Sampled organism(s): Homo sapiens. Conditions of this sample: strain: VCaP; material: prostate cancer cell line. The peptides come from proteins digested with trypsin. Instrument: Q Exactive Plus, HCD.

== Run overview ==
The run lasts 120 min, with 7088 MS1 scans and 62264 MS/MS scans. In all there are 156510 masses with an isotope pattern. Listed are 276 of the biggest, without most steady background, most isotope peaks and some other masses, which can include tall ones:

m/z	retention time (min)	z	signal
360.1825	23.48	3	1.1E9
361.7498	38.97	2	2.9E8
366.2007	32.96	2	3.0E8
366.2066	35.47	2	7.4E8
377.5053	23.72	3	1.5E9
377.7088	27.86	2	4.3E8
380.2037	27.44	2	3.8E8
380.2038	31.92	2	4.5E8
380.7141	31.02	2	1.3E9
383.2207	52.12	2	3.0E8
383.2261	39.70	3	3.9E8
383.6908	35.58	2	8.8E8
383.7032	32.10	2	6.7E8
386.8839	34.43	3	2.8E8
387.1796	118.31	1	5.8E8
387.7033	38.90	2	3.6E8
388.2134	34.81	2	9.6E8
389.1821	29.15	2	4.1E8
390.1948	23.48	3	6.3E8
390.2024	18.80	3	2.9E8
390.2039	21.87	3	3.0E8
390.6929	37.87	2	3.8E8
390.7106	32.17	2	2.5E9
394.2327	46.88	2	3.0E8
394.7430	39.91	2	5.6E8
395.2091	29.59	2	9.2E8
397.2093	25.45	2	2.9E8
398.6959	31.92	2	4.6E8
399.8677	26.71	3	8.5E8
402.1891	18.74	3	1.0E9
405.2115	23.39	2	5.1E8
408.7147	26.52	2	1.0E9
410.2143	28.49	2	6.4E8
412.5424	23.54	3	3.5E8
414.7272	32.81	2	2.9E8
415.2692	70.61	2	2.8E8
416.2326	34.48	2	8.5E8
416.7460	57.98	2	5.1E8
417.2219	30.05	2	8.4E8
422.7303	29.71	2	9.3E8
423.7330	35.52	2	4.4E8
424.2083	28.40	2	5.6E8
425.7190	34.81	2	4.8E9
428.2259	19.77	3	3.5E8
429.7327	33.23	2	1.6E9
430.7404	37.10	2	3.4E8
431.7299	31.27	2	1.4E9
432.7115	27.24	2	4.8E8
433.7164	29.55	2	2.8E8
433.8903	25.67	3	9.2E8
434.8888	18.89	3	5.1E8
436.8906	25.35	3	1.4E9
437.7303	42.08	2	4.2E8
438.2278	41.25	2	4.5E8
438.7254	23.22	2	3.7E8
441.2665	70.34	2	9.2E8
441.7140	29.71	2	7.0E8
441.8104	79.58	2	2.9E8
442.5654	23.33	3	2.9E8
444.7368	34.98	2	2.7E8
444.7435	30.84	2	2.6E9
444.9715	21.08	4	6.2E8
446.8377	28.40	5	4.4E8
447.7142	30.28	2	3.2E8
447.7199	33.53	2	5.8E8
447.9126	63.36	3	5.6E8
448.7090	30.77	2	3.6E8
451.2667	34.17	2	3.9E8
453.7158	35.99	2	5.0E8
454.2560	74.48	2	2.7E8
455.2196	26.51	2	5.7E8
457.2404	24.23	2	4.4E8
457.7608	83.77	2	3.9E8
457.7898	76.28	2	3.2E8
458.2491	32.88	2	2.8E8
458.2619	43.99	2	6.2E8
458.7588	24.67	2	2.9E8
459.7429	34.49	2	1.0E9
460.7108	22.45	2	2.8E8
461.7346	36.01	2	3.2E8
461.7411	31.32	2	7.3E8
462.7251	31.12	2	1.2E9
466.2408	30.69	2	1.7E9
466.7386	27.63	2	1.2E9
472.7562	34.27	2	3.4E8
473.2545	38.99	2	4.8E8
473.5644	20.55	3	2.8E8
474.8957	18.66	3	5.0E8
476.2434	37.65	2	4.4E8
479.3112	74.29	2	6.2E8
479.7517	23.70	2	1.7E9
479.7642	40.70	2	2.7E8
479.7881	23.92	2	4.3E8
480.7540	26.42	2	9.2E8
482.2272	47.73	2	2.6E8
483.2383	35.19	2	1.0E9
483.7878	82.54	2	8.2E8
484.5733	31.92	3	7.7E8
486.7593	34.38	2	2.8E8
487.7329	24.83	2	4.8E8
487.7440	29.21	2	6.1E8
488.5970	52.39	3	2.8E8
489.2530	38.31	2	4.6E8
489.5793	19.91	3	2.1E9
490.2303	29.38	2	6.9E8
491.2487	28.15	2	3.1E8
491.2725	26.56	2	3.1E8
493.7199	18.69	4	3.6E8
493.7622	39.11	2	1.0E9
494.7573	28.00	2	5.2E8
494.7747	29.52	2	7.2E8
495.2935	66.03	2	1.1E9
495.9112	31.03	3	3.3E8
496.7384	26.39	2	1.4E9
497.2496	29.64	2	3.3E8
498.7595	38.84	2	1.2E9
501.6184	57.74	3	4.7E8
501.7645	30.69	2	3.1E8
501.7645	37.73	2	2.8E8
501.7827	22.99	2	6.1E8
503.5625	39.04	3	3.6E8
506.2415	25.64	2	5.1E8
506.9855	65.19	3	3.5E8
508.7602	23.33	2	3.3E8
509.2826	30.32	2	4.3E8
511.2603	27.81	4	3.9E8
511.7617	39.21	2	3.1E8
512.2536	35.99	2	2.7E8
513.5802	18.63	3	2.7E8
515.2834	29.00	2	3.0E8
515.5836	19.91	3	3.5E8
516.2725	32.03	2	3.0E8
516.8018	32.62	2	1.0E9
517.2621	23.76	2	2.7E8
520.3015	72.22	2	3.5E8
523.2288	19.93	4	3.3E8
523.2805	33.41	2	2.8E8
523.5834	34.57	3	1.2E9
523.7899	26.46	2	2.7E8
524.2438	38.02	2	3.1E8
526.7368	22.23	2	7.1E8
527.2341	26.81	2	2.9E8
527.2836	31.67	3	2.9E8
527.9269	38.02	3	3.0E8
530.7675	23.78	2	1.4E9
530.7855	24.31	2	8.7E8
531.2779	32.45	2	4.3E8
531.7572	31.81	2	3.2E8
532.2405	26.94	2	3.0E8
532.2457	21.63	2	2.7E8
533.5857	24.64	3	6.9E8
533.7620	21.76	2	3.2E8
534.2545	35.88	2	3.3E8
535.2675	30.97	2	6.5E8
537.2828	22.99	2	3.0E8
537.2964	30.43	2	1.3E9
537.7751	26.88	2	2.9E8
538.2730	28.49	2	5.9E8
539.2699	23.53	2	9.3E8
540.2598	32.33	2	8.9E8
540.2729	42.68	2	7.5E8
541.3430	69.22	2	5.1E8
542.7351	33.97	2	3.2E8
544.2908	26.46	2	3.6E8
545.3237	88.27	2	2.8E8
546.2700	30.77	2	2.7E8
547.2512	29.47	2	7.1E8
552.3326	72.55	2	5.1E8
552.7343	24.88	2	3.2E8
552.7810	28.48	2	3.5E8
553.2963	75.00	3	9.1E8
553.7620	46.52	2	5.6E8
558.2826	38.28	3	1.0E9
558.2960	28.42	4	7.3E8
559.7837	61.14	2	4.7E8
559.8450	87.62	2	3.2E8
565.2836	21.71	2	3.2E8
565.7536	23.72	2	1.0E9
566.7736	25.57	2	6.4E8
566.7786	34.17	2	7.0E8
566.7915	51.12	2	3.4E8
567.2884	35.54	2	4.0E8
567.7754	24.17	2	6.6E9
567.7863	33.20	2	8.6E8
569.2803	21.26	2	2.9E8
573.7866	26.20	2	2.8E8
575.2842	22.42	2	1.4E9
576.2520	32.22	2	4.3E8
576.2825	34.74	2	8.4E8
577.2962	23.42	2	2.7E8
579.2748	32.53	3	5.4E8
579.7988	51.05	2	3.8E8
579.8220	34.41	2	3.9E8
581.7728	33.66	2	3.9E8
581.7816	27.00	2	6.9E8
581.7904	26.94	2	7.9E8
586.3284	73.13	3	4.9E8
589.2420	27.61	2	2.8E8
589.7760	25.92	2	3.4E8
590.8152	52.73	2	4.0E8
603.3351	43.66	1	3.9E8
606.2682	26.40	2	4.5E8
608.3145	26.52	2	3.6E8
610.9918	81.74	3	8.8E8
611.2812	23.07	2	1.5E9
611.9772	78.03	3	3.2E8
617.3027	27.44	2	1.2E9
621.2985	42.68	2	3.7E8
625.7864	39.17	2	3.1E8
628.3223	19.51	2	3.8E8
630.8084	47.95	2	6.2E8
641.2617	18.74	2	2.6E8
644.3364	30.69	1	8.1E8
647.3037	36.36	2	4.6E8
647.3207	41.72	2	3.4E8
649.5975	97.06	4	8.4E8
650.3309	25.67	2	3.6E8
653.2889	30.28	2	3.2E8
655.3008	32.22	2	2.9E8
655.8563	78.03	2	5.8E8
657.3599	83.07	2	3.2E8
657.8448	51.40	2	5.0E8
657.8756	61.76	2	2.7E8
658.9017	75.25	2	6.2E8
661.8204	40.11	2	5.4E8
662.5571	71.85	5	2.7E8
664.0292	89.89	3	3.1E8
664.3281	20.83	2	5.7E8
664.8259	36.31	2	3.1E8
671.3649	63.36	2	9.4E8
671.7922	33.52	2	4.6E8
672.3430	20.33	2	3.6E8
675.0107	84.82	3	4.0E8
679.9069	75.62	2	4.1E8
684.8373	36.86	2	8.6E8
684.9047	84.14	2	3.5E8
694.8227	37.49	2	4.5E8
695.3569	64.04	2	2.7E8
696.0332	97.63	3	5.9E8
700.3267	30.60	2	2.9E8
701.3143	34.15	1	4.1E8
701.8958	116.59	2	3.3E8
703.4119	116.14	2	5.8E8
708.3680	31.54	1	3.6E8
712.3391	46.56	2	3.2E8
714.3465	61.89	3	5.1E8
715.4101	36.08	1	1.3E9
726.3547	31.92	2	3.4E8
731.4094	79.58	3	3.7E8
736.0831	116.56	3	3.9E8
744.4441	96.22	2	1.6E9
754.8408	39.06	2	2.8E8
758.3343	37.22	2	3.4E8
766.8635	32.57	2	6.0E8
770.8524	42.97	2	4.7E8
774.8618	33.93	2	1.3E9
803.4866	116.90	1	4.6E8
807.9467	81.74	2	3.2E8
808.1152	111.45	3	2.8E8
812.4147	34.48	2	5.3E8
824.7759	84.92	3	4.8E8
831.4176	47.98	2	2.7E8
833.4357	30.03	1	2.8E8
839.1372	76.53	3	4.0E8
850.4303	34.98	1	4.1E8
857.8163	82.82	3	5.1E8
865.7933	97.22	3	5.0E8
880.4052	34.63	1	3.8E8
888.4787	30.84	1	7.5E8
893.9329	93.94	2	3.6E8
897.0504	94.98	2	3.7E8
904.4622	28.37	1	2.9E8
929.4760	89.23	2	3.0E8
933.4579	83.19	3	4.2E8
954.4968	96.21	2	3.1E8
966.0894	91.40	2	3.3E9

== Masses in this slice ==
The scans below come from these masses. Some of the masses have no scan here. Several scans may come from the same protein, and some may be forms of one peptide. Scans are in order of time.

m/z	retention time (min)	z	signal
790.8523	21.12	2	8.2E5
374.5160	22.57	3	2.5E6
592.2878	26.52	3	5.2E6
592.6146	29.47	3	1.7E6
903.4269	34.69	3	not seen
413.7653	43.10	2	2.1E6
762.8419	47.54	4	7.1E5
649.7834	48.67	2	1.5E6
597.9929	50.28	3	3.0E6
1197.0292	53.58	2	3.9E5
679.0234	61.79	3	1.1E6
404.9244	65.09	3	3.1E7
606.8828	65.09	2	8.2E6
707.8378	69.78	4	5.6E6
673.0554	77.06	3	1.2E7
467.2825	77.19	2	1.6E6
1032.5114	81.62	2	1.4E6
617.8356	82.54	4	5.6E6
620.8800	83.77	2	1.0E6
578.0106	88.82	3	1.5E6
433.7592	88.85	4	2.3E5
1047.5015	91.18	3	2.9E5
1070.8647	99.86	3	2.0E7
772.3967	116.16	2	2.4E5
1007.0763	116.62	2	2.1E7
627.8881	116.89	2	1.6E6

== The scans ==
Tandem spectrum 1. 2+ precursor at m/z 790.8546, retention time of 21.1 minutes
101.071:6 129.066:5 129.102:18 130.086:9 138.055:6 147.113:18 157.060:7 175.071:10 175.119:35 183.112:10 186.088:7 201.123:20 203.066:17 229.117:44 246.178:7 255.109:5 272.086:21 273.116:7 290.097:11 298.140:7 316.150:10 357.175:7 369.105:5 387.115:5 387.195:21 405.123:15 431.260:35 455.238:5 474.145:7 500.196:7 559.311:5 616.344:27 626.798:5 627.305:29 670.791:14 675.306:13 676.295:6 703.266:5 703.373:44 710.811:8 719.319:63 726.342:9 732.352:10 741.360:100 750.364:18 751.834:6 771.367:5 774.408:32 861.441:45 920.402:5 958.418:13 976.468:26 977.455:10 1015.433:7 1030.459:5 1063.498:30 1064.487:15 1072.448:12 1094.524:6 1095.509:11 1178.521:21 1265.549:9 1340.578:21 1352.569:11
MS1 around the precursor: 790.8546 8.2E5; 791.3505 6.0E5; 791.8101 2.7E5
Matched peaks:
101.071	immonium Q
129.102	y1-H2O+
130.086	y1-NH3+
147.113	y1+
201.123	a2+
229.117	b2+
246.178	y2+
255.109	internal SGQ-H2O
272.086	internal DSS-H2O
273.116	internal SGQ
290.097	internal DSS
298.140	b3-H2O+
316.150	b3+
405.123	internal DSSD
431.260	y4+
500.196	b5-H2O+
559.311	y5+
616.344	y6+
703.373	y7+
774.408	y8+
861.441	y9+
976.468	y10+
1063.498	y11+
1178.521	y12+
1265.549	y13+
1352.569	y14+
Candidate sequences:
1. LDSSDSDSASGQGQVK	0.99

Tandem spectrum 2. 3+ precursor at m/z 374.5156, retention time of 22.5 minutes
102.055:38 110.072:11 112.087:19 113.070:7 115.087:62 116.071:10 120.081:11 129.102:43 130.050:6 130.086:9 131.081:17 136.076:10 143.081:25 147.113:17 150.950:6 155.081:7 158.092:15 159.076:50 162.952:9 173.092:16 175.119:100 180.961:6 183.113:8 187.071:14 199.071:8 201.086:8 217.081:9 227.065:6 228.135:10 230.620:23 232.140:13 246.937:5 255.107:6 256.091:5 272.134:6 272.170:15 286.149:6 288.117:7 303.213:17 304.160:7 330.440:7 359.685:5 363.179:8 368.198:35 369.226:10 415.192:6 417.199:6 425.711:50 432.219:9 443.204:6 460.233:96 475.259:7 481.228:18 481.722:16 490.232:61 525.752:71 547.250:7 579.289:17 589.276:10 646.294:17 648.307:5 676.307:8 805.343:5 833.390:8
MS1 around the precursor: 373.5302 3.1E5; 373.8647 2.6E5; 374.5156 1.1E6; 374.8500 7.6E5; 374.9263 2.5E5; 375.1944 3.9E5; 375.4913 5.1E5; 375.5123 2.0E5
Matched peaks:
102.055	immonium E
112.087	immonium R-NH3
115.087	a2+
120.081	immonium F
143.081	b2+
158.092	y1-NH3+
173.092	internal AE-CO
175.119	y1+
201.086	internal AE
272.134	internal DR
286.149	y2-H2O+
304.160	y2+
359.685	y5-NH3++
368.198	y5++
415.192	y3-NH3+
417.199	y6-NH3++
425.711	y6++
432.219	y3+
481.228	y7-H2O++
481.722	y7-NH3++
490.232	y7++
525.752	y8++
579.289	y4+
833.390	y6-NH3+
Candidate sequences:
1. AAEDRFQER	0.99

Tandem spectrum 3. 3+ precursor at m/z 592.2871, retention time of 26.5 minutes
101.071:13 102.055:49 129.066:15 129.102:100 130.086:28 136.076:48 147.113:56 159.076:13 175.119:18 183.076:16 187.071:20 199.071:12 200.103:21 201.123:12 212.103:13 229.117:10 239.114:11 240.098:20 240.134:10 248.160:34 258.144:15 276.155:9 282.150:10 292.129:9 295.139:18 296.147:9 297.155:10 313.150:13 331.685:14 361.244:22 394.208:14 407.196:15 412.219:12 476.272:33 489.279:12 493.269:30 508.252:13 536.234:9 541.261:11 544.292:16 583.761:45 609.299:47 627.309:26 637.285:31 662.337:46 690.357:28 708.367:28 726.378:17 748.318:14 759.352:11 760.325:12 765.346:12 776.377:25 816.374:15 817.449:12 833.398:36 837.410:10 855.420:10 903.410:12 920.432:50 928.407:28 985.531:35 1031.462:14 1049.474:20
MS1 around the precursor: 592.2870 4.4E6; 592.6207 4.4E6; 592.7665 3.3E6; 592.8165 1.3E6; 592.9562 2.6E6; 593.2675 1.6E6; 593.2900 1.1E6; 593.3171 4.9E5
Matched peaks:
102.055	a1+
129.102	y1-H2O+
130.086	y1-NH3+
147.113	y1+
159.076	a2+
187.071	b2+
201.123	internal TV
212.103	internal PGG
229.117	internal VE
240.134	internal GTV-H2O
248.160	y2+
258.144	internal GTV
297.155	b3-H2O+
313.150	internal PGGT
361.244	y3+
394.208	b4-H2O+
412.219	b4+
476.272	y4+
508.252	b6-H2O+
541.261	internal PGGTVE
609.299	b7-H2O+
627.309	b7+
662.337	y6+
708.367	b8-H2O+
726.378	b8+
759.352	y7-NH3+
776.377	y7+
816.374	y8-NH3+
833.398	y8+
837.410	b9-H2O+
855.420	b9+
903.410	y9-NH3+
920.432	y9+
1031.462	y10-H2O+
1049.474	y10+
Candidate sequences:
1. EGKPGGTVESGNGEDLTK	0.99
Another precursor seems to contribute: QQYQTEMEK (2+, m/z 592.77): y2+ 276.155, y3+ 407.196, y5+ 637.285, y6+ 765.346, y7+ 928.407

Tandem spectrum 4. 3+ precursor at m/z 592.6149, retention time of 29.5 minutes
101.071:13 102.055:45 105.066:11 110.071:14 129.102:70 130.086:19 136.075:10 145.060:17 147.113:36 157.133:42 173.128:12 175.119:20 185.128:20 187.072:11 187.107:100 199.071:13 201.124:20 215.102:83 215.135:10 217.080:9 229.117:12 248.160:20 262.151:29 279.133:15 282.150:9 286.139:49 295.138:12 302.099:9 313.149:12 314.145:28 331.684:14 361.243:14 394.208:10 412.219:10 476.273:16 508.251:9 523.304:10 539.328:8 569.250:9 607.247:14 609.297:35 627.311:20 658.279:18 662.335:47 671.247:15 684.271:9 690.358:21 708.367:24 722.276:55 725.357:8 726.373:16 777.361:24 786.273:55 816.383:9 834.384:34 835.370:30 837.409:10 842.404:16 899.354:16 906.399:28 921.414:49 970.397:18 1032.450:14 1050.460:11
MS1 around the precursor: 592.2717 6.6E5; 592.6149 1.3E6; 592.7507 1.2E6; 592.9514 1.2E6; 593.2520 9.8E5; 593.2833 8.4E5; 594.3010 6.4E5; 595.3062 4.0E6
Against scan 3, this peptide measures about 0.98 Da heavier. The peaks in common include that scan's b4+, b7+, b8+, y1+, y2+, y3+, y4+ and y6+. Shifted by that mass: that scan's y7+ to 777.361, y8+ to 834.384, y9+ to 921.414, y10+ to 1050.460.
Matched peaks:
102.055	a1+
129.102	y1-H2O+
130.086	y1-NH3+
147.113	y1+
187.072	b2+
248.160	y2+
302.099	internal N[Deamidated]GE
313.149	internal PGGT
361.243	y3+
394.208	b4-H2O+
412.219	b4+
476.273	y4+
508.251	b6-H2O+
609.297	b7-H2O+
627.311	b7+
662.335	y6+
708.367	b8-H2O+
726.373	b8+
777.361	y7+
834.384	y8+
837.409	b9-H2O+
921.414	y9+
1032.450	y10-H2O+
1050.460	y10+
Candidate sequences:
1. EGKPGGTVESGN[Deamidated]GEDLTK	0.99

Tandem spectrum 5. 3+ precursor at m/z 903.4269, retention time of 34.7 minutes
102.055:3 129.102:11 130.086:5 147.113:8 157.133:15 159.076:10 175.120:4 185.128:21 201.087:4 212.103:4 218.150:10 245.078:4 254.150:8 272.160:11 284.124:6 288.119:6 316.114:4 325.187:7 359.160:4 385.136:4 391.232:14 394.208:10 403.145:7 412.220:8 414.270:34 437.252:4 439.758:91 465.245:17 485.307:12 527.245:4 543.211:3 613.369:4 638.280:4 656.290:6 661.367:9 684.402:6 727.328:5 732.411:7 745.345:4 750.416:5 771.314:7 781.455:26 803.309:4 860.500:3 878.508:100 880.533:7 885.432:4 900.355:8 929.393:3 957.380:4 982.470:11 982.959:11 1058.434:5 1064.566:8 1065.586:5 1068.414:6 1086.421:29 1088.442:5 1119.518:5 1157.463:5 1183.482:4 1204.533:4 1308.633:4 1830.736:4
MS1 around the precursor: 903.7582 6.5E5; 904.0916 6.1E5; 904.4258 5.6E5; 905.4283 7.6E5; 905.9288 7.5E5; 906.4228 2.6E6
Matched peaks:
102.055	immonium E
129.102	y1-H2O+
130.086	y1-NH3+
147.113	y1+
157.133	a2+
159.076	internal AS
185.128	b2+
201.087	internal AE
218.150	y2+
245.078	internal ED
254.150	b3-H2O+
272.160	b3+
284.124	internal PAD
288.119	internal SAE
316.114	internal AED
325.187	b4-H2O+
391.232	y8++
394.208	internal PPAQ
403.145	internal SAED
412.220	internal PADK
414.270	y4+
439.758	y9++
465.245	internal PPAQA
485.307	y5+
527.245	internal PADKD
613.369	y6+
656.290	b7-H2O+
684.402	y7+
727.328	b8-H2O+
781.455	y8+
878.508	y9+
982.470	y19++
1064.566	y11+
1308.633	y13+
1830.736	b18+
Candidate sequences:
1. LASAEDSAPADKDEDEGEPPAQAPVAK	0.99

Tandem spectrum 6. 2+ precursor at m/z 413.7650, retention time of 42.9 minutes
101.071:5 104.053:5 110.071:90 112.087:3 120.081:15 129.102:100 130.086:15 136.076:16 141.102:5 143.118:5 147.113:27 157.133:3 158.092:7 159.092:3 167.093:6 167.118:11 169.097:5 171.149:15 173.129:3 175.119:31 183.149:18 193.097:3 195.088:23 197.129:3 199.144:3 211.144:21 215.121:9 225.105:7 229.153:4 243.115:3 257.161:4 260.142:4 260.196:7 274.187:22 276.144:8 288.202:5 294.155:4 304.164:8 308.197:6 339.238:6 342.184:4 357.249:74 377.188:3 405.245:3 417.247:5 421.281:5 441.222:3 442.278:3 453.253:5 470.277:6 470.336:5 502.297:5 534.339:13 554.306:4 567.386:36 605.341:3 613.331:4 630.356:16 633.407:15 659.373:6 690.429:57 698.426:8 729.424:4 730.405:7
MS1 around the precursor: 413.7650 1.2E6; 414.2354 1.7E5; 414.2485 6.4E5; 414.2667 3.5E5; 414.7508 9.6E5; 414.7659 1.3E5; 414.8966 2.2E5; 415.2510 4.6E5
Matched peaks:
104.053	immonium M
129.102	y1-H2O+
130.086	y1-NH3+
147.113	y1+
243.115	b2-NH3+
260.142	b2+
260.196	y2+
308.197	internal PLP
339.238	y3-H2O+
342.184	internal MPL
357.249	y3+
421.281	internal PLPL
453.253	b4-NH3+
470.277	b4+
470.336	y4+
567.386	y5+
698.426	y6+
Candidate sequences:
1. KMPLPLK	0.99
Another precursor seems to contribute: HGVFLVR (2+, m/z 414.25): y1+ 175.119, b2+ 195.088, y2+ 274.187, b3+ 294.155, b4+ 441.222, y4+ 534.339, b5+ 554.306, y5+ 633.407, y6+ 690.429

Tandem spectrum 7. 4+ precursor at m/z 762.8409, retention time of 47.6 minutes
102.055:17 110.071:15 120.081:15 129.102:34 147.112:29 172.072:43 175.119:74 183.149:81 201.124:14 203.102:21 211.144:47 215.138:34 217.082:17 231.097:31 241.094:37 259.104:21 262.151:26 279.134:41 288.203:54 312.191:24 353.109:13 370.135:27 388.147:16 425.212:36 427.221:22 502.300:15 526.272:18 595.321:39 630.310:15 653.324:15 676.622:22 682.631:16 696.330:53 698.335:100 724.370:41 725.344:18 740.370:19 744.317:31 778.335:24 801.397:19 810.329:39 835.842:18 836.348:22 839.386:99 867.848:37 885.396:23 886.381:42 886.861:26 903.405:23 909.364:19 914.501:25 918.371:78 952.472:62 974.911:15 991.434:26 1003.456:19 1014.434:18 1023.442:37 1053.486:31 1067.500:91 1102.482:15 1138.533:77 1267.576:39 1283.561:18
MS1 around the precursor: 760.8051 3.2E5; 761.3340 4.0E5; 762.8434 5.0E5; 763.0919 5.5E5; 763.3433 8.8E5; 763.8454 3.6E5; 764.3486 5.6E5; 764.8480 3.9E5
Matched peaks:
102.055	immonium E
110.071	immonium H
175.119	y1+
203.102	a2+
231.097	b2+
312.191	internal PLT
427.221	internal PLTN[Deamidated]
526.272	y4+
630.310	b6+
682.631	y18+++
778.335	y14-CH4SO++
801.397	y6+
810.329	y14++
835.842	y15-CH4SO++
836.348	y15-CH4SO++ 13C
867.848	y15++
885.396	b9-H2O+
886.381	b9-NH3+
903.405	b9+
909.364	y16-H2O++
918.371	y16++
974.911	y17++
991.434	y18-CH4SO++
1014.434	y18-H2O++
1023.442	y18++
1102.482	y9+
Candidate sequences:
1. TEAQSLDSAVPLTN[Deamidated]GDTEDDADKM[Oxidation]HVDR at M+1	0.90

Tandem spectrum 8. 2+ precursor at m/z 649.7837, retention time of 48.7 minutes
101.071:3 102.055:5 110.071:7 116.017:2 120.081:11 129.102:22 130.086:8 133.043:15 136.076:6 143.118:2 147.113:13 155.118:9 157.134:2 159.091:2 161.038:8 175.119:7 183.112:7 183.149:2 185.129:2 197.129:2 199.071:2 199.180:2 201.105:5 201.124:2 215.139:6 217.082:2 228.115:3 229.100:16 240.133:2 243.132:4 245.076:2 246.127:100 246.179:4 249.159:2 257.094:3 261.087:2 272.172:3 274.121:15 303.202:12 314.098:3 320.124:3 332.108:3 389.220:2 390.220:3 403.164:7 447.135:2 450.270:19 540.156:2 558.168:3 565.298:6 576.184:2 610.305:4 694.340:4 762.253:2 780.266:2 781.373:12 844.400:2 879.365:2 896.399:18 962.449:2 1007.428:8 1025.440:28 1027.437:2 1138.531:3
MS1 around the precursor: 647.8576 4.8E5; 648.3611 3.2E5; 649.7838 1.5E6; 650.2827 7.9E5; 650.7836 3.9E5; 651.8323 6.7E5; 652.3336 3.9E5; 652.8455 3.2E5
Matched peaks:
102.055	immonium E
120.081	immonium F
129.102	y1-H2O+
130.086	y1-NH3+
133.043	a1+
147.113	y1+
199.071	internal SE-H2O
215.139	internal LE-CO
217.082	internal SE
243.132	internal LE
245.076	internal ED
246.127	a2+
246.179	y2+
274.121	b2+
303.202	y3+
314.098	internal EDS-H2O
320.124	internal DFG
332.108	internal EDS
403.164	b3+
447.135	internal DSED
450.270	y4+
565.298	y5+
694.340	y6+
781.373	y7+
879.365	y8-NH3+
896.399	y8+
1007.428	y9-H2O+
1025.440	y9+
1138.531	y10+
Candidate sequences:
1. C[Carbamidomethyl]LEDSEDFGVK	0.99

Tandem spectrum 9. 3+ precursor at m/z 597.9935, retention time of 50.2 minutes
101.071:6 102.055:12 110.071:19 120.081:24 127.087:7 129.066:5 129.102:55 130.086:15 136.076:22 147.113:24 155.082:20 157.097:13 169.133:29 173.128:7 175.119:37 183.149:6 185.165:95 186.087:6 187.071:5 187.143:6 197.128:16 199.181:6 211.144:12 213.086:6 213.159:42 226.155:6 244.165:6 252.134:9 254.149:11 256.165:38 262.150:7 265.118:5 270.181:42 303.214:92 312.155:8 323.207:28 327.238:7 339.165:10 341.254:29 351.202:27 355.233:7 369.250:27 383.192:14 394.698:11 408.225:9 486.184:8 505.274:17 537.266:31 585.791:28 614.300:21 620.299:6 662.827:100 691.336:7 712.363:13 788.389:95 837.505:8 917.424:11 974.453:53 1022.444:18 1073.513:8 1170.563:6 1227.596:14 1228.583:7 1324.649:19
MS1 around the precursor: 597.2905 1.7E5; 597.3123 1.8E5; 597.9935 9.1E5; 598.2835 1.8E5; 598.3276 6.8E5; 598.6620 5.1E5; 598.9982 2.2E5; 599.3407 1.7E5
Matched peaks:
102.055	immonium E
127.087	internal PG-CO
129.102	internal VG-CO
155.082	internal PG
157.097	internal VG
169.133	internal VP-CO
175.119	y1+
185.165	a2+
187.071	internal GE
197.128	internal VP
213.159	b2+
252.134	internal PGP
254.149	internal VPG
256.165	internal VGV
270.181	b3+
303.214	y2+
341.254	a4+
351.202	internal VPGP
355.233	internal VGVV
369.250	b4+
383.192	internal PVGE
394.698	y7++
408.225	internal PGPVG
486.184	internal PADSD
505.274	y4+
537.266	y10++
585.791	y11++
614.300	y12++
620.299	y5+
662.827	y13++
691.336	y6+
712.363	y14++
788.389	y7+
917.424	y8+
974.453	y9+
1073.513	y10+
1227.596	y12+
1324.649	y13+
Candidate sequences:
1. LVGVVPGPVGEPADSDKR	0.99

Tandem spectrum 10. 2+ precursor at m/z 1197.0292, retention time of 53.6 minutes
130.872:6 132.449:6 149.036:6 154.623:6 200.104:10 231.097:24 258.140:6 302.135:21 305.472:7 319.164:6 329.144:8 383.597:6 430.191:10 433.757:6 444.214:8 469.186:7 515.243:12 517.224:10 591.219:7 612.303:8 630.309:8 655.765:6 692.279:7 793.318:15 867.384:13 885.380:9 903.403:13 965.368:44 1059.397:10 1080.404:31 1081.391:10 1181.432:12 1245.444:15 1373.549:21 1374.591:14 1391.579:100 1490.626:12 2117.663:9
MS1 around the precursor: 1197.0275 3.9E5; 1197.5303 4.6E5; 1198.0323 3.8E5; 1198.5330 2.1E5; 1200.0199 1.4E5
Matched peaks:
200.104	internal AQ
231.097	b2+
302.135	b3+
329.144	internal EAQ
430.191	b4+
517.224	b5+
591.219	y11++
612.303	b6-H2O+
630.309	b6+
692.279	y6+
793.318	y7+
903.403	b9+
965.368	y9+
1080.404	y10+
1181.432	y11+
1391.579	y13+
Candidate sequences:
1. TEAQSLDSAVPLTN[Deamidated]GDTEDDADK	0.99

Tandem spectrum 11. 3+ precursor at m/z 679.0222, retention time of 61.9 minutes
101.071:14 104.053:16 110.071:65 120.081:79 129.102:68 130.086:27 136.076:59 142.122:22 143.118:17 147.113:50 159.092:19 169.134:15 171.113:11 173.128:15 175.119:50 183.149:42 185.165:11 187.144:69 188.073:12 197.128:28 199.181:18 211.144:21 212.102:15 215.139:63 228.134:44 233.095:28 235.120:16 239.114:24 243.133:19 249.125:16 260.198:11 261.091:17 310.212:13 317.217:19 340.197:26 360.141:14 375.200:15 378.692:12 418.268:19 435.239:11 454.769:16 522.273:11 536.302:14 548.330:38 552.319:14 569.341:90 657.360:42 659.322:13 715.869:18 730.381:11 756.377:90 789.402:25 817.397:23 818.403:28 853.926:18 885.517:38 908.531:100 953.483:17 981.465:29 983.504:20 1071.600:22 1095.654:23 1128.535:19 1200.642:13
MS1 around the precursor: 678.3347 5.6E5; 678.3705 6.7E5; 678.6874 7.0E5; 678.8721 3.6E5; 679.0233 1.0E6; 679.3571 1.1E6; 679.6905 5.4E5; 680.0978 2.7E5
Matched peaks:
120.081	immonium F
136.076	immonium Y
175.119	y1+
187.144	a2+
197.128	b2-H2O+
215.139	b2+
228.134	y4-NH3++
310.212	b3-H2O+
340.197	internal PNK
360.141	internal TEE
454.769	y8++
536.302	y9++
552.319	y5-NH3+
569.341	y5+
715.869	y12++
789.402	y13++
853.926	y14++
908.531	y8+
1071.600	y9+
1200.642	y10+
Candidate sequences:
1. LTIEFTEEYPNKPPTVR at M+1	0.90

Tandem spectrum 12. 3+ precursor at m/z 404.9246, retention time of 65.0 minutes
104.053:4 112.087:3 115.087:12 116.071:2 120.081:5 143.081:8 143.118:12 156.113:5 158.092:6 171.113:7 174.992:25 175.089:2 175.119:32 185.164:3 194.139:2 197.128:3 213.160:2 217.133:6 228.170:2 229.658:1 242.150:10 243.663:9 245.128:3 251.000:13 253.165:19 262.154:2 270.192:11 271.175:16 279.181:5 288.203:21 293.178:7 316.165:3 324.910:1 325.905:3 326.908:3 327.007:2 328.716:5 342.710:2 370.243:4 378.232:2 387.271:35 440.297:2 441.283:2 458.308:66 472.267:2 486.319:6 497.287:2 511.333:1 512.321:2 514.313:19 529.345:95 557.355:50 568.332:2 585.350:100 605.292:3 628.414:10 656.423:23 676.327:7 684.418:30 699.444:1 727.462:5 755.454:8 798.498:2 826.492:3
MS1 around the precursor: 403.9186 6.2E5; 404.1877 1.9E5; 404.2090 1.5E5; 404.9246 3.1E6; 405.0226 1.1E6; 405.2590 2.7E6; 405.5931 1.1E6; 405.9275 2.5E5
Matched peaks:
112.087	immonium R-NH3
115.087	internal AA-CO
120.081	immonium F
143.081	internal AA
143.118	internal AV-CO
158.092	y1-NH3+
171.113	internal AV
175.119	y1+
185.164	internal VL-CO
194.139	y3++
213.160	internal VL
217.133	internal PF-CO
229.658	y4++
242.150	internal AVA
245.128	internal PF
253.165	b2-NH3+
270.192	b2+
271.175	y2-NH3+
288.203	y2+
293.178	b5++
316.165	internal PFA
342.710	b6++
370.243	y3-NH3+
378.232	b7++
387.271	y3+
440.297	y4-H2O+
441.283	y4-NH3+
458.308	y4+
472.267	internal RPFA
486.319	a4+
497.287	b4-NH3+
512.321	y5-NH3+
514.313	b4+
529.345	y5+
557.355	a5+
585.350	b5+
628.414	y6+
656.423	a6+
684.418	b6+
699.444	y7+
727.462	a7+
755.454	b7+
798.498	a8+
826.492	b8+
Candidate sequences:
1. IRPFAVAAVLR	0.99

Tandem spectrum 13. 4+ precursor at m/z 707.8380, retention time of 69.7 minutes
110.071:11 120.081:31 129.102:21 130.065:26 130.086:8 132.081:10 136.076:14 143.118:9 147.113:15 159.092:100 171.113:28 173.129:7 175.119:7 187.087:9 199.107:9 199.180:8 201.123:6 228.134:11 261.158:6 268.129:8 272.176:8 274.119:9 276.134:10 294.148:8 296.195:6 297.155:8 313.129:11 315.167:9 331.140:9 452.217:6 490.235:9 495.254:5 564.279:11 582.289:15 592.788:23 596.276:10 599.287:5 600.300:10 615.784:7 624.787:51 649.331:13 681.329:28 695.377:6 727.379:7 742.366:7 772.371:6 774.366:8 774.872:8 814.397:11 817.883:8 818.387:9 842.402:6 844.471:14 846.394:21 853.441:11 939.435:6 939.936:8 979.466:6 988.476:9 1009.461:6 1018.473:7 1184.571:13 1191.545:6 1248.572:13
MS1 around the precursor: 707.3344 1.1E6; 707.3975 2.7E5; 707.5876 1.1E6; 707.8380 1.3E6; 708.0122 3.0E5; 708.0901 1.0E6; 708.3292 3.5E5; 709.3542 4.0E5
Matched peaks: none
Candidate sequences: unknown

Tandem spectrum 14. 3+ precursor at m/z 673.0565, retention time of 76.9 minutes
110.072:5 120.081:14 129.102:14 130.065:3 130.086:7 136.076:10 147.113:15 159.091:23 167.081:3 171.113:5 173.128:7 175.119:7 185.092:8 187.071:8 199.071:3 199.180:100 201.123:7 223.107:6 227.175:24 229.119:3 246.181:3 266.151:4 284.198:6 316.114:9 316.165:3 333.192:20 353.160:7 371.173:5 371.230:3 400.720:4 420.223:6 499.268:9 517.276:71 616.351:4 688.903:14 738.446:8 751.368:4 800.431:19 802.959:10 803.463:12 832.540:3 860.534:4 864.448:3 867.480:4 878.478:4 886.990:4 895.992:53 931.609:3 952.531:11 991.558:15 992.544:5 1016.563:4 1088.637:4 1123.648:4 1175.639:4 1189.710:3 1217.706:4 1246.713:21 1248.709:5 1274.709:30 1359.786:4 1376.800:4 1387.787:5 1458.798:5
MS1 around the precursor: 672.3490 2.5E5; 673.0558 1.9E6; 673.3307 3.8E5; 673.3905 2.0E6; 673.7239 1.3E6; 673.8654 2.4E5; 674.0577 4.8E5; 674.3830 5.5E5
Matched peaks:
129.102	y1-H2O+
130.086	y1-NH3+
147.113	y1+
159.091	immonium W
167.081	internal PS-H2O
171.113	internal LG
185.092	internal PS
187.071	internal GE
199.180	a2+
201.123	internal EV-CO
227.175	b2+
229.119	internal EV
284.198	b3+
316.114	internal GEE
316.165	y2-NH3+
333.192	y2+
353.160	internal PSW-H2O
371.173	internal PSW
400.720	y7++
420.223	y3+
499.268	y4-H2O+
517.276	y4+
616.351	y5+
688.903	y12++
738.446	y13++
800.431	y7+
802.959	y14++
803.463	y14++ 13C
867.480	y15++
886.990	y16-H2O++
895.992	y16++
952.531	y17++
991.558	b9+
1123.648	y10+
1359.786	y12-NH3+
1376.800	y12+
Candidate sequences:
1. LLGEEVPRPILPSVPSWK	0.99

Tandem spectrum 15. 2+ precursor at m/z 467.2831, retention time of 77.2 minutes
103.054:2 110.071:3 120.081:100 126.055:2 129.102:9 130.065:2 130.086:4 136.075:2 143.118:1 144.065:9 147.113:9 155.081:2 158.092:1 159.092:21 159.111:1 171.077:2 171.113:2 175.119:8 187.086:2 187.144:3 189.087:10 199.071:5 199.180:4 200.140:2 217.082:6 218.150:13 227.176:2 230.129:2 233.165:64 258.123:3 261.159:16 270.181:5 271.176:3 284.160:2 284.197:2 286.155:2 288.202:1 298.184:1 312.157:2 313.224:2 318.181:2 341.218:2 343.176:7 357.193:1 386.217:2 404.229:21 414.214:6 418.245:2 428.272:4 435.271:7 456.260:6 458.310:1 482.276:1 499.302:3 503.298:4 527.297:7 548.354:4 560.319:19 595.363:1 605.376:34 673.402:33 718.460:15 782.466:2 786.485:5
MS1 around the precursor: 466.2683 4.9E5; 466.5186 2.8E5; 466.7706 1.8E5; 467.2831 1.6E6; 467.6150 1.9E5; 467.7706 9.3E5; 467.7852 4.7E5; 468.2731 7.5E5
Matched peaks:
120.081	immonium F
129.102	y1-H2O+
130.086	y1-NH3+
143.118	internal LG-CO
147.113	y1+
159.092	immonium W
171.113	internal LG
199.180	internal LL-CO
200.140	y2-H2O+
218.150	y2+
227.176	internal LL
230.129	internal WA-CO
233.165	a2+
258.123	internal WA
261.159	b2+
270.181	internal LGV
284.197	internal LLG
286.155	internal VW
343.176	internal GVW
357.193	internal VWA
386.217	y3-H2O+
404.229	y3+
414.214	internal GVWA
456.260	internal LGVW
503.298	y4+
560.319	y5+
673.402	y6+
786.485	y7+
Candidate sequences:
1. FLLGVWAK	0.99

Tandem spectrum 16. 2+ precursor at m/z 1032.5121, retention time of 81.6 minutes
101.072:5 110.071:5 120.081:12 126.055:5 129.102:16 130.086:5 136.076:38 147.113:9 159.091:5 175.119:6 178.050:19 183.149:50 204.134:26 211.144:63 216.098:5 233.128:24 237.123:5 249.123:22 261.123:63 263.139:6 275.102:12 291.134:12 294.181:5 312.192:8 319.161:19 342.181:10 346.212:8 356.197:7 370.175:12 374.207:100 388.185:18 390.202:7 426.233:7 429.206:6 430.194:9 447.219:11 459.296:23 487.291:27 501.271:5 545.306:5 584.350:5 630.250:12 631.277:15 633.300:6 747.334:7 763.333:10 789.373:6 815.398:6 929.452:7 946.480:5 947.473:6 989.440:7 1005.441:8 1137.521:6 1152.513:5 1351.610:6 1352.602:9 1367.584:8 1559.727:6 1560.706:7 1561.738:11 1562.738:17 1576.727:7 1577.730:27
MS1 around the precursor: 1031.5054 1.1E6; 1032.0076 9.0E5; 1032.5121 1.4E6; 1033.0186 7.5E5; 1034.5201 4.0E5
Matched peaks:
101.072	immonium Q
120.081	immonium F
129.102	y1-H2O+
130.086	y1-NH3+
136.076	immonium Y
147.113	y1+
159.091	immonium W
183.149	a2+
204.134	y2+
211.144	b2+
216.098	internal TN
233.128	internal PY-CO
261.123	internal PY
294.181	internal PIT-H2O
312.192	internal PIT
319.161	y3+
346.212	a3+
356.197	b3-H2O+
374.207	b3+
426.233	internal PITN
429.206	y4-H2O+
430.194	y4-NH3+
447.219	y4+
459.296	a4+
487.291	b4+
584.350	b5+
631.277	y5-H2O+
763.333	y6+
789.373	y13++
1005.441	y8+
1152.513	y9+
1367.584	y11+
1559.727	y13-H2O+
1560.706	y13-NH3+
1577.730	y13+
Candidate sequences:
1. IPYLPITNFNQNW[Oxidation]QDGK	0.30

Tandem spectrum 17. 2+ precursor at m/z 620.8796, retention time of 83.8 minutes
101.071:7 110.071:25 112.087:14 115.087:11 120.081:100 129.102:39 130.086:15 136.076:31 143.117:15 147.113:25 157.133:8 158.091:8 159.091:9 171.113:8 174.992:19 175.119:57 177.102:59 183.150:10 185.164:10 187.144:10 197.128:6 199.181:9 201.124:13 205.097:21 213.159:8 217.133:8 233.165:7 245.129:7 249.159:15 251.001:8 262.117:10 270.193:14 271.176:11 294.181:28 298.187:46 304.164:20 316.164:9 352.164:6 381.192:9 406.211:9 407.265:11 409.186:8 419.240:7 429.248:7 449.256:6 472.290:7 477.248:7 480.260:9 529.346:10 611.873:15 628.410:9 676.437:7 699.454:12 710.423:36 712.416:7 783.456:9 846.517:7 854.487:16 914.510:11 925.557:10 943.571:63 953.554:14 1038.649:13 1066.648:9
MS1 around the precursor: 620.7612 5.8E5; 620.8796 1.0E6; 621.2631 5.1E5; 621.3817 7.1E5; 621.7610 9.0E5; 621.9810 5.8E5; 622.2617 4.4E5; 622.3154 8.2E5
Against scan 12, this peptide measures about 27.99 Da heavier. Shared peaks include that scan's y1+, y5+, y6+ and y7+. Shifted by that mass: that scan's b2+ to 298.187, b6+ to 712.416, b7+ to 783.456, b8+ to 854.487.
Matched peaks:
112.087	immonium R-NH3
120.081	immonium F
158.091	y1-NH3+
175.119	y1+
270.193	a2+
271.176	y2-NH3+
298.187	b2+
316.164	internal PFA
419.240	b8-NH3++
472.290	y9++
529.346	y5+
611.873	precursor-H2O++
628.410	y6+
699.454	y7+
712.416	b6+
783.456	b7+
846.517	y8+
854.487	b8+
925.557	a9+
943.571	y9+
953.554	b9+
1038.649	a10+
1066.648	b10+
Candidate sequences:
1. [Formyl]-IRPFAVAAVLR	0.65

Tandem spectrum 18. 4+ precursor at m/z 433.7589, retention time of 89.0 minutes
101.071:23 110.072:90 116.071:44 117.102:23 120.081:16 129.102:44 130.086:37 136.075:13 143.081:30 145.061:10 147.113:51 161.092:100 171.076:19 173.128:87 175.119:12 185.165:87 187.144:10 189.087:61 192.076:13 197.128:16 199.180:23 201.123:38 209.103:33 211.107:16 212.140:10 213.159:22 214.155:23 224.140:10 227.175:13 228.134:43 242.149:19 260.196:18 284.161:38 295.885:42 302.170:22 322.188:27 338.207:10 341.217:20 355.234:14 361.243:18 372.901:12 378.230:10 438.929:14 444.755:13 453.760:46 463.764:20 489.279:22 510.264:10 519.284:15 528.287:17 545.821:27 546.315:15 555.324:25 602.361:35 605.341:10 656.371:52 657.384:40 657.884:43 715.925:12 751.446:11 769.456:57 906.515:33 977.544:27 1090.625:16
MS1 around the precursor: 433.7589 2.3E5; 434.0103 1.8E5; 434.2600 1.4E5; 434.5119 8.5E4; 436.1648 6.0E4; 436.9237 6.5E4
Matched peaks:
101.071	immonium Q
110.072	immonium H
129.102	y1-H2O+
130.086	y1-NH3+
147.113	y1+
161.092	a2+
171.076	b2-H2O+
173.128	internal SL-CO
185.165	internal LV-CO
189.087	b2+
199.180	internal LL-CO
201.123	internal SL
209.103	internal AH
213.159	internal LV
214.155	internal QL-CO
227.175	internal LL
228.134	internal VQ
242.149	internal QL
260.196	y2+
284.161	b3-H2O+
302.170	b3+
322.188	internal LAH
341.217	internal LVQ
355.234	internal QLL
361.243	y3+
444.755	y8-H2O++
453.760	y8++
489.279	y9++
545.821	y10++
555.324	y5+
602.361	y11++
656.371	y6+
657.384	y12-H2O++
657.884	y12-NH3++
715.925	y13++
751.446	y7-H2O+
769.456	y7+
906.515	y8+
977.544	y9+
1090.625	y10+
Candidate sequences:
1. TSLVQLLAHLTGHTLK	0.99

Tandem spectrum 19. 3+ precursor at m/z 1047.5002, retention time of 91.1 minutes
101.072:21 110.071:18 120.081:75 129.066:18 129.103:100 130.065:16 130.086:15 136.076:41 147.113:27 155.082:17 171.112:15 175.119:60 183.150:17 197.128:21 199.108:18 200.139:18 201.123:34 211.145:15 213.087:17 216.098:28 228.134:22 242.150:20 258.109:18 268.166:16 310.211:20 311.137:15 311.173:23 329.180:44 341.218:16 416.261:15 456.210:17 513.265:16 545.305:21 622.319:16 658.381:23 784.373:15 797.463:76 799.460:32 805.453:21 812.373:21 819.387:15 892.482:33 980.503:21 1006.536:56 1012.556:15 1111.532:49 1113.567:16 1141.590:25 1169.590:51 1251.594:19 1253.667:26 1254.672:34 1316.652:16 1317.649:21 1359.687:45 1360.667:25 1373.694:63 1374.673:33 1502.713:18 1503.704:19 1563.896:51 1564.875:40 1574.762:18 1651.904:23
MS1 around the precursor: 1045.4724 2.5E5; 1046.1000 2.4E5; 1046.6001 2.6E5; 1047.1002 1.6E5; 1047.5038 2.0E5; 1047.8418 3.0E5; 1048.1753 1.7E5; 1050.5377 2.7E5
Matched peaks:
101.072	immonium Q
110.071	immonium H
120.081	immonium F
136.076	immonium Y
175.119	y1+
258.109	internal AEG
416.261	y3+
456.210	internal PTEQ
545.305	y4+
658.381	y5+
805.453	y6+
819.387	b15++
892.482	y7+
980.503	b9+
1006.536	y8+
1111.532	b10+
1169.590	y9+
1316.652	y10+
1317.649	y10+ 13C
1373.694	y11+
1502.713	y12+
1503.704	y12+ 13C
Candidate sequences:
1. GNKPDFHLAMPTEQAEGFYNSFLEQLR at M+1	0.60

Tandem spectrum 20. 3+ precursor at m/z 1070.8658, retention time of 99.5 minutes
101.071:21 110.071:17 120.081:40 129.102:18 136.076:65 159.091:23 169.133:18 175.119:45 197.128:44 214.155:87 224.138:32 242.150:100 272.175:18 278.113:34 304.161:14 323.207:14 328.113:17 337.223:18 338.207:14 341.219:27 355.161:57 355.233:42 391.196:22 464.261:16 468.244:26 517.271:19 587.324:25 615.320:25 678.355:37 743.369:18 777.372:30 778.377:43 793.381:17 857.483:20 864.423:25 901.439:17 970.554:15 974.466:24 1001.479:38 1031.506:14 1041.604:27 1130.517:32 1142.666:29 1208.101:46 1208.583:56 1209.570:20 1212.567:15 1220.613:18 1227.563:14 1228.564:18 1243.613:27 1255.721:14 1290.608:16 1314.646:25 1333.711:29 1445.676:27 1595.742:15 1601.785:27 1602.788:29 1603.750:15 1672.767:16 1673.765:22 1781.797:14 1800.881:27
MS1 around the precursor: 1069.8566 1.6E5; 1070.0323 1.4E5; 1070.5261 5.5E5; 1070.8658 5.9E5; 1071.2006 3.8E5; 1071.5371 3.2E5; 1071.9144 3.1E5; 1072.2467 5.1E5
Matched peaks: none
Candidate sequences: unassigned

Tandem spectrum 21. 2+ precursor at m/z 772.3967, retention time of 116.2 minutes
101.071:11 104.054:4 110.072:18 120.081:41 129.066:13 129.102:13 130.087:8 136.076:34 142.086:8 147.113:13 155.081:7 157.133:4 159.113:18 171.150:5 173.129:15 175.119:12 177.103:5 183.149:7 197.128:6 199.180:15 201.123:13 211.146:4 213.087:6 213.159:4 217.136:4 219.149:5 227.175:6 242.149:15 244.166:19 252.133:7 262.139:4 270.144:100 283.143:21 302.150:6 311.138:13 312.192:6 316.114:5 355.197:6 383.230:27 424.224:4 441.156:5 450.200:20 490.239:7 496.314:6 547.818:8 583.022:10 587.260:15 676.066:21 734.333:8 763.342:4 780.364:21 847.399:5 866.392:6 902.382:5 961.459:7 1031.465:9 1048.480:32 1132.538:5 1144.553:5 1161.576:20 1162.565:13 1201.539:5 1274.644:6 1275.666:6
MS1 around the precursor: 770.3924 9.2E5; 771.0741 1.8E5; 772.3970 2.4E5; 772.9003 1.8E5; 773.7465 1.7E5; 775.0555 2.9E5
Matched peaks:
101.071	immonium Q
104.054	immonium M
110.072	immonium H
120.081	immonium F
129.102	y1-H2O+
130.087	y1-NH3+
142.086	b1+
147.113	y1+
173.129	internal LS-CO
199.180	internal LL-CO
201.123	internal LS
227.175	internal LL
242.149	a2+
252.133	b2-H2O+
262.139	y2+
270.144	b2+
383.230	b3+
441.156	internal HGMD
450.200	y4+
496.314	b4+
587.260	y5+
734.333	y6+
847.399	y7+
961.459	y8+
1031.465	y9-NH3+
1048.480	y9+
1144.553	y10-NH3+
1161.576	y10+
1274.644	y11+
Candidate sequences:
1. [Formyl]-LQLLSNLFHGMDK	0.85

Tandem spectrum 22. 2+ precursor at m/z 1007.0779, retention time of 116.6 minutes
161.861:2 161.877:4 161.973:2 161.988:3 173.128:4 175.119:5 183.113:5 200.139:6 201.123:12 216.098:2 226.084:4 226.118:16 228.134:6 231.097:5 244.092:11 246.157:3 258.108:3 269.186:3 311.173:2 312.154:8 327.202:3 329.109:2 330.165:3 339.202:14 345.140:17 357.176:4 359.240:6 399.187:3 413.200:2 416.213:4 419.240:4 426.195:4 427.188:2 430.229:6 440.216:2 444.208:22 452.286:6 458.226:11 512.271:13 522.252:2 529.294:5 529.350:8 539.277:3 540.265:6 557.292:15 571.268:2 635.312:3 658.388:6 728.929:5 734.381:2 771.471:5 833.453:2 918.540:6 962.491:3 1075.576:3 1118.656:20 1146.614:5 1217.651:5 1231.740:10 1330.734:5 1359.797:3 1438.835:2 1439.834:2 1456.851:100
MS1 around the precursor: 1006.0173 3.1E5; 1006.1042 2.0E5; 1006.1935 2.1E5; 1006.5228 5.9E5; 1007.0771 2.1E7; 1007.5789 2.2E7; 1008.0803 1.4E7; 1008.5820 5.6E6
Matched peaks:
173.128	a2+
175.119	y1+
183.113	b2-H2O+
200.139	internal NI-CO
201.123	b2+
216.098	internal EN-CO
226.084	internal EN-H2O
226.118	internal PQ
228.134	internal NI
231.097	internal TE
244.092	internal EN
246.157	y2+
312.154	b3-H2O+
330.165	b3+
339.202	internal IPQ
345.140	internal TEN
357.176	internal ENI
359.240	y3+
416.213	a4+
426.195	b4-H2O+
444.208	b4+
452.286	internal IPQI
458.226	internal TENI
529.294	a5+
529.350	y5+
539.277	b5-H2O+
540.265	b5-NH3+
557.292	b5+
658.388	y6+
728.929	y13++
771.471	y7+
918.540	y8+
1118.656	y10+
1231.740	y11+
1359.797	y12+
1438.835	y13-H2O+
1439.834	y13-NH3+
1456.851	y13+
Candidate sequences:
1. VTENIPQIISFIEGIIAR	0.99
Another precursor seems to contribute: GEAIEAILAALEVVSEPFR (2+, m/z 1007.55): b3+ 258.108, y3+ 419.240, b6+ 571.268, y5+ 635.312, y6+ 734.381, y7+ 833.453, y8+ 962.491, y9+ 1075.576, y10+ 1146.614, y11+ 1217.651, y12+ 1330.734

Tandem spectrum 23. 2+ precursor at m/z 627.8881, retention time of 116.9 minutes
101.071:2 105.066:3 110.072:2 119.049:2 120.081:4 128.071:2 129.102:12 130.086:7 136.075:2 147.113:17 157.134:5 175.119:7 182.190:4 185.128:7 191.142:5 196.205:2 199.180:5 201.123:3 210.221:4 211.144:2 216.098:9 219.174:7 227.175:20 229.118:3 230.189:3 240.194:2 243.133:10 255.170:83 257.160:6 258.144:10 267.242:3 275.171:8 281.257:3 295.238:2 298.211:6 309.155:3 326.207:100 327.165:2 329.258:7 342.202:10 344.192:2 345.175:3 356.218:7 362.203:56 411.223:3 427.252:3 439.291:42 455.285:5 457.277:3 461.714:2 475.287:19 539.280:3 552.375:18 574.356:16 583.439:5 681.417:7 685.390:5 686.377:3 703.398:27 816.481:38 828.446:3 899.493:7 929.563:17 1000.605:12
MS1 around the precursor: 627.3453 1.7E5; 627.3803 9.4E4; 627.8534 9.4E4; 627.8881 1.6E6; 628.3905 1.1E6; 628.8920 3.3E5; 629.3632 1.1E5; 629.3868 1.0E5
Matched peaks:
101.071	immonium Q
129.102	y1-H2O+
130.086	y1-NH3+
147.113	y1+
157.134	internal IA-CO
185.128	internal IA
201.123	internal LS
216.098	internal SQ
227.175	a2+
229.118	internal EV
243.133	internal LE
255.170	b2+
257.160	y2-H2O+
258.144	y2-NH3+
275.171	y2+
298.211	a3+
326.207	b3+
342.202	internal LEV
344.192	y3-H2O+
345.175	y3-NH3+
356.218	internal LLE
362.203	y3+
427.252	internal ALLE
439.291	b4+
455.285	internal LLEV
457.277	y4-H2O+
475.287	y4+
552.375	b5+
574.356	y5+
681.417	b6+
685.390	y6-H2O+
686.377	y6-NH3+
703.398	y6+
816.481	y7+
929.563	y8+
1000.605	y9+
Candidate sequences:
1. [Formyl]-LIALLEVLSQK	0.90

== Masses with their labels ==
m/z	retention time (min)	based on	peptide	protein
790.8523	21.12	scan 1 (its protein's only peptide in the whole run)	LDSSDSDSASGQGQVK	SNAPC1 (rests on one peptide)
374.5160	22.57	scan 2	AAEDRFQER	KLC1 (or a close relative)
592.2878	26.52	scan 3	EGKPGGTVESGNGEDLTK	DBR1
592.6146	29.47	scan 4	EGKPGGTVESGN[Deamidated]GEDLTK	DBR1
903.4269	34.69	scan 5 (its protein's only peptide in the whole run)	LASAEDSAPADKDEDEGEPPAQAPVAK	CC2D1B (rests on one peptide)
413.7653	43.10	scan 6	KMPLPLK	FARSB
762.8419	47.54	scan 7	TEAQSLDSAVPLTN[Deamidated]GDTEDDADKM[Oxidation]HVDR at M+1	ANKRD10
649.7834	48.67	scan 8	C[Carbamidomethyl]LEDSEDFGVK	ANKRD10
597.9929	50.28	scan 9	LVGVVPGPVGEPADSDKR	CARS2
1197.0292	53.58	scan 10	TEAQSLDSAVPLTN[Deamidated]GDTEDDADK	ANKRD10
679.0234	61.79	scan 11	LTIEFTEEYPNKPPTVR at M+1	-
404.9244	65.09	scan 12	IRPFAVAAVLR	FARSB
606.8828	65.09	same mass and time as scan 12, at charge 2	IRPFAVAAVLR	FARSB
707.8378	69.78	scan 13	not assigned	-
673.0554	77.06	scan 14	LLGEEVPRPILPSVPSWK	SARM1
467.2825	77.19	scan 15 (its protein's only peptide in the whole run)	FLLGVWAK	PRPF18 (rests on one peptide)
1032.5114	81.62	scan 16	IPYLPITNFNQNW[Oxidation]QDGK (only a guess)	FLNB, if the peptide is right
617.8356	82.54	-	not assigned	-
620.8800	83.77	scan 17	[Formyl]-IRPFAVAAVLR (uncertain)	FARSB, if the peptide is right
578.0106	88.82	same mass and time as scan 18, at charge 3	TSLVQLLAHLTGHTLK	MDN1
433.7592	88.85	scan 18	TSLVQLLAHLTGHTLK	MDN1
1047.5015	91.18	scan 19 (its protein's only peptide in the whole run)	GNKPDFHLAMPTEQAEGFYNSFLEQLR at M+1 (uncertain)	DTD1, if the peptide is right (rests on one peptide)
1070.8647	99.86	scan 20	not assigned	-
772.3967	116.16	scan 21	[Formyl]-LQLLSNLFHGMDK	EIF3M
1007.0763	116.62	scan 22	VTENIPQIISFIEGIIAR	CARS2
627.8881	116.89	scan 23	[Formyl]-LIALLEVLSQK	FLNB (or a close relative)

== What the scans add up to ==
- Scans 6 and 12: 2 peptides of Phenylalanine--tRNA ligase beta subunit (FARSB, Q9NSD9). These scans cover residues 117-127 and 467-473 of its 589 residues. Scan 17 may belong here too.
- Scans 7, 8 and 10: 3 peptides of Ankyrin repeat domain-containing protein 10 (ANKRD10, Q9NXR5). These scans cover residues 215-225 and 229-256 of its 420 residues.
- Scans 9 and 22: 2 peptides of Probable cysteine--tRNA ligase, mitochondrial (CARS2, Q9HA77). These scans cover residues 165-182 and 207-224 of its 564 residues.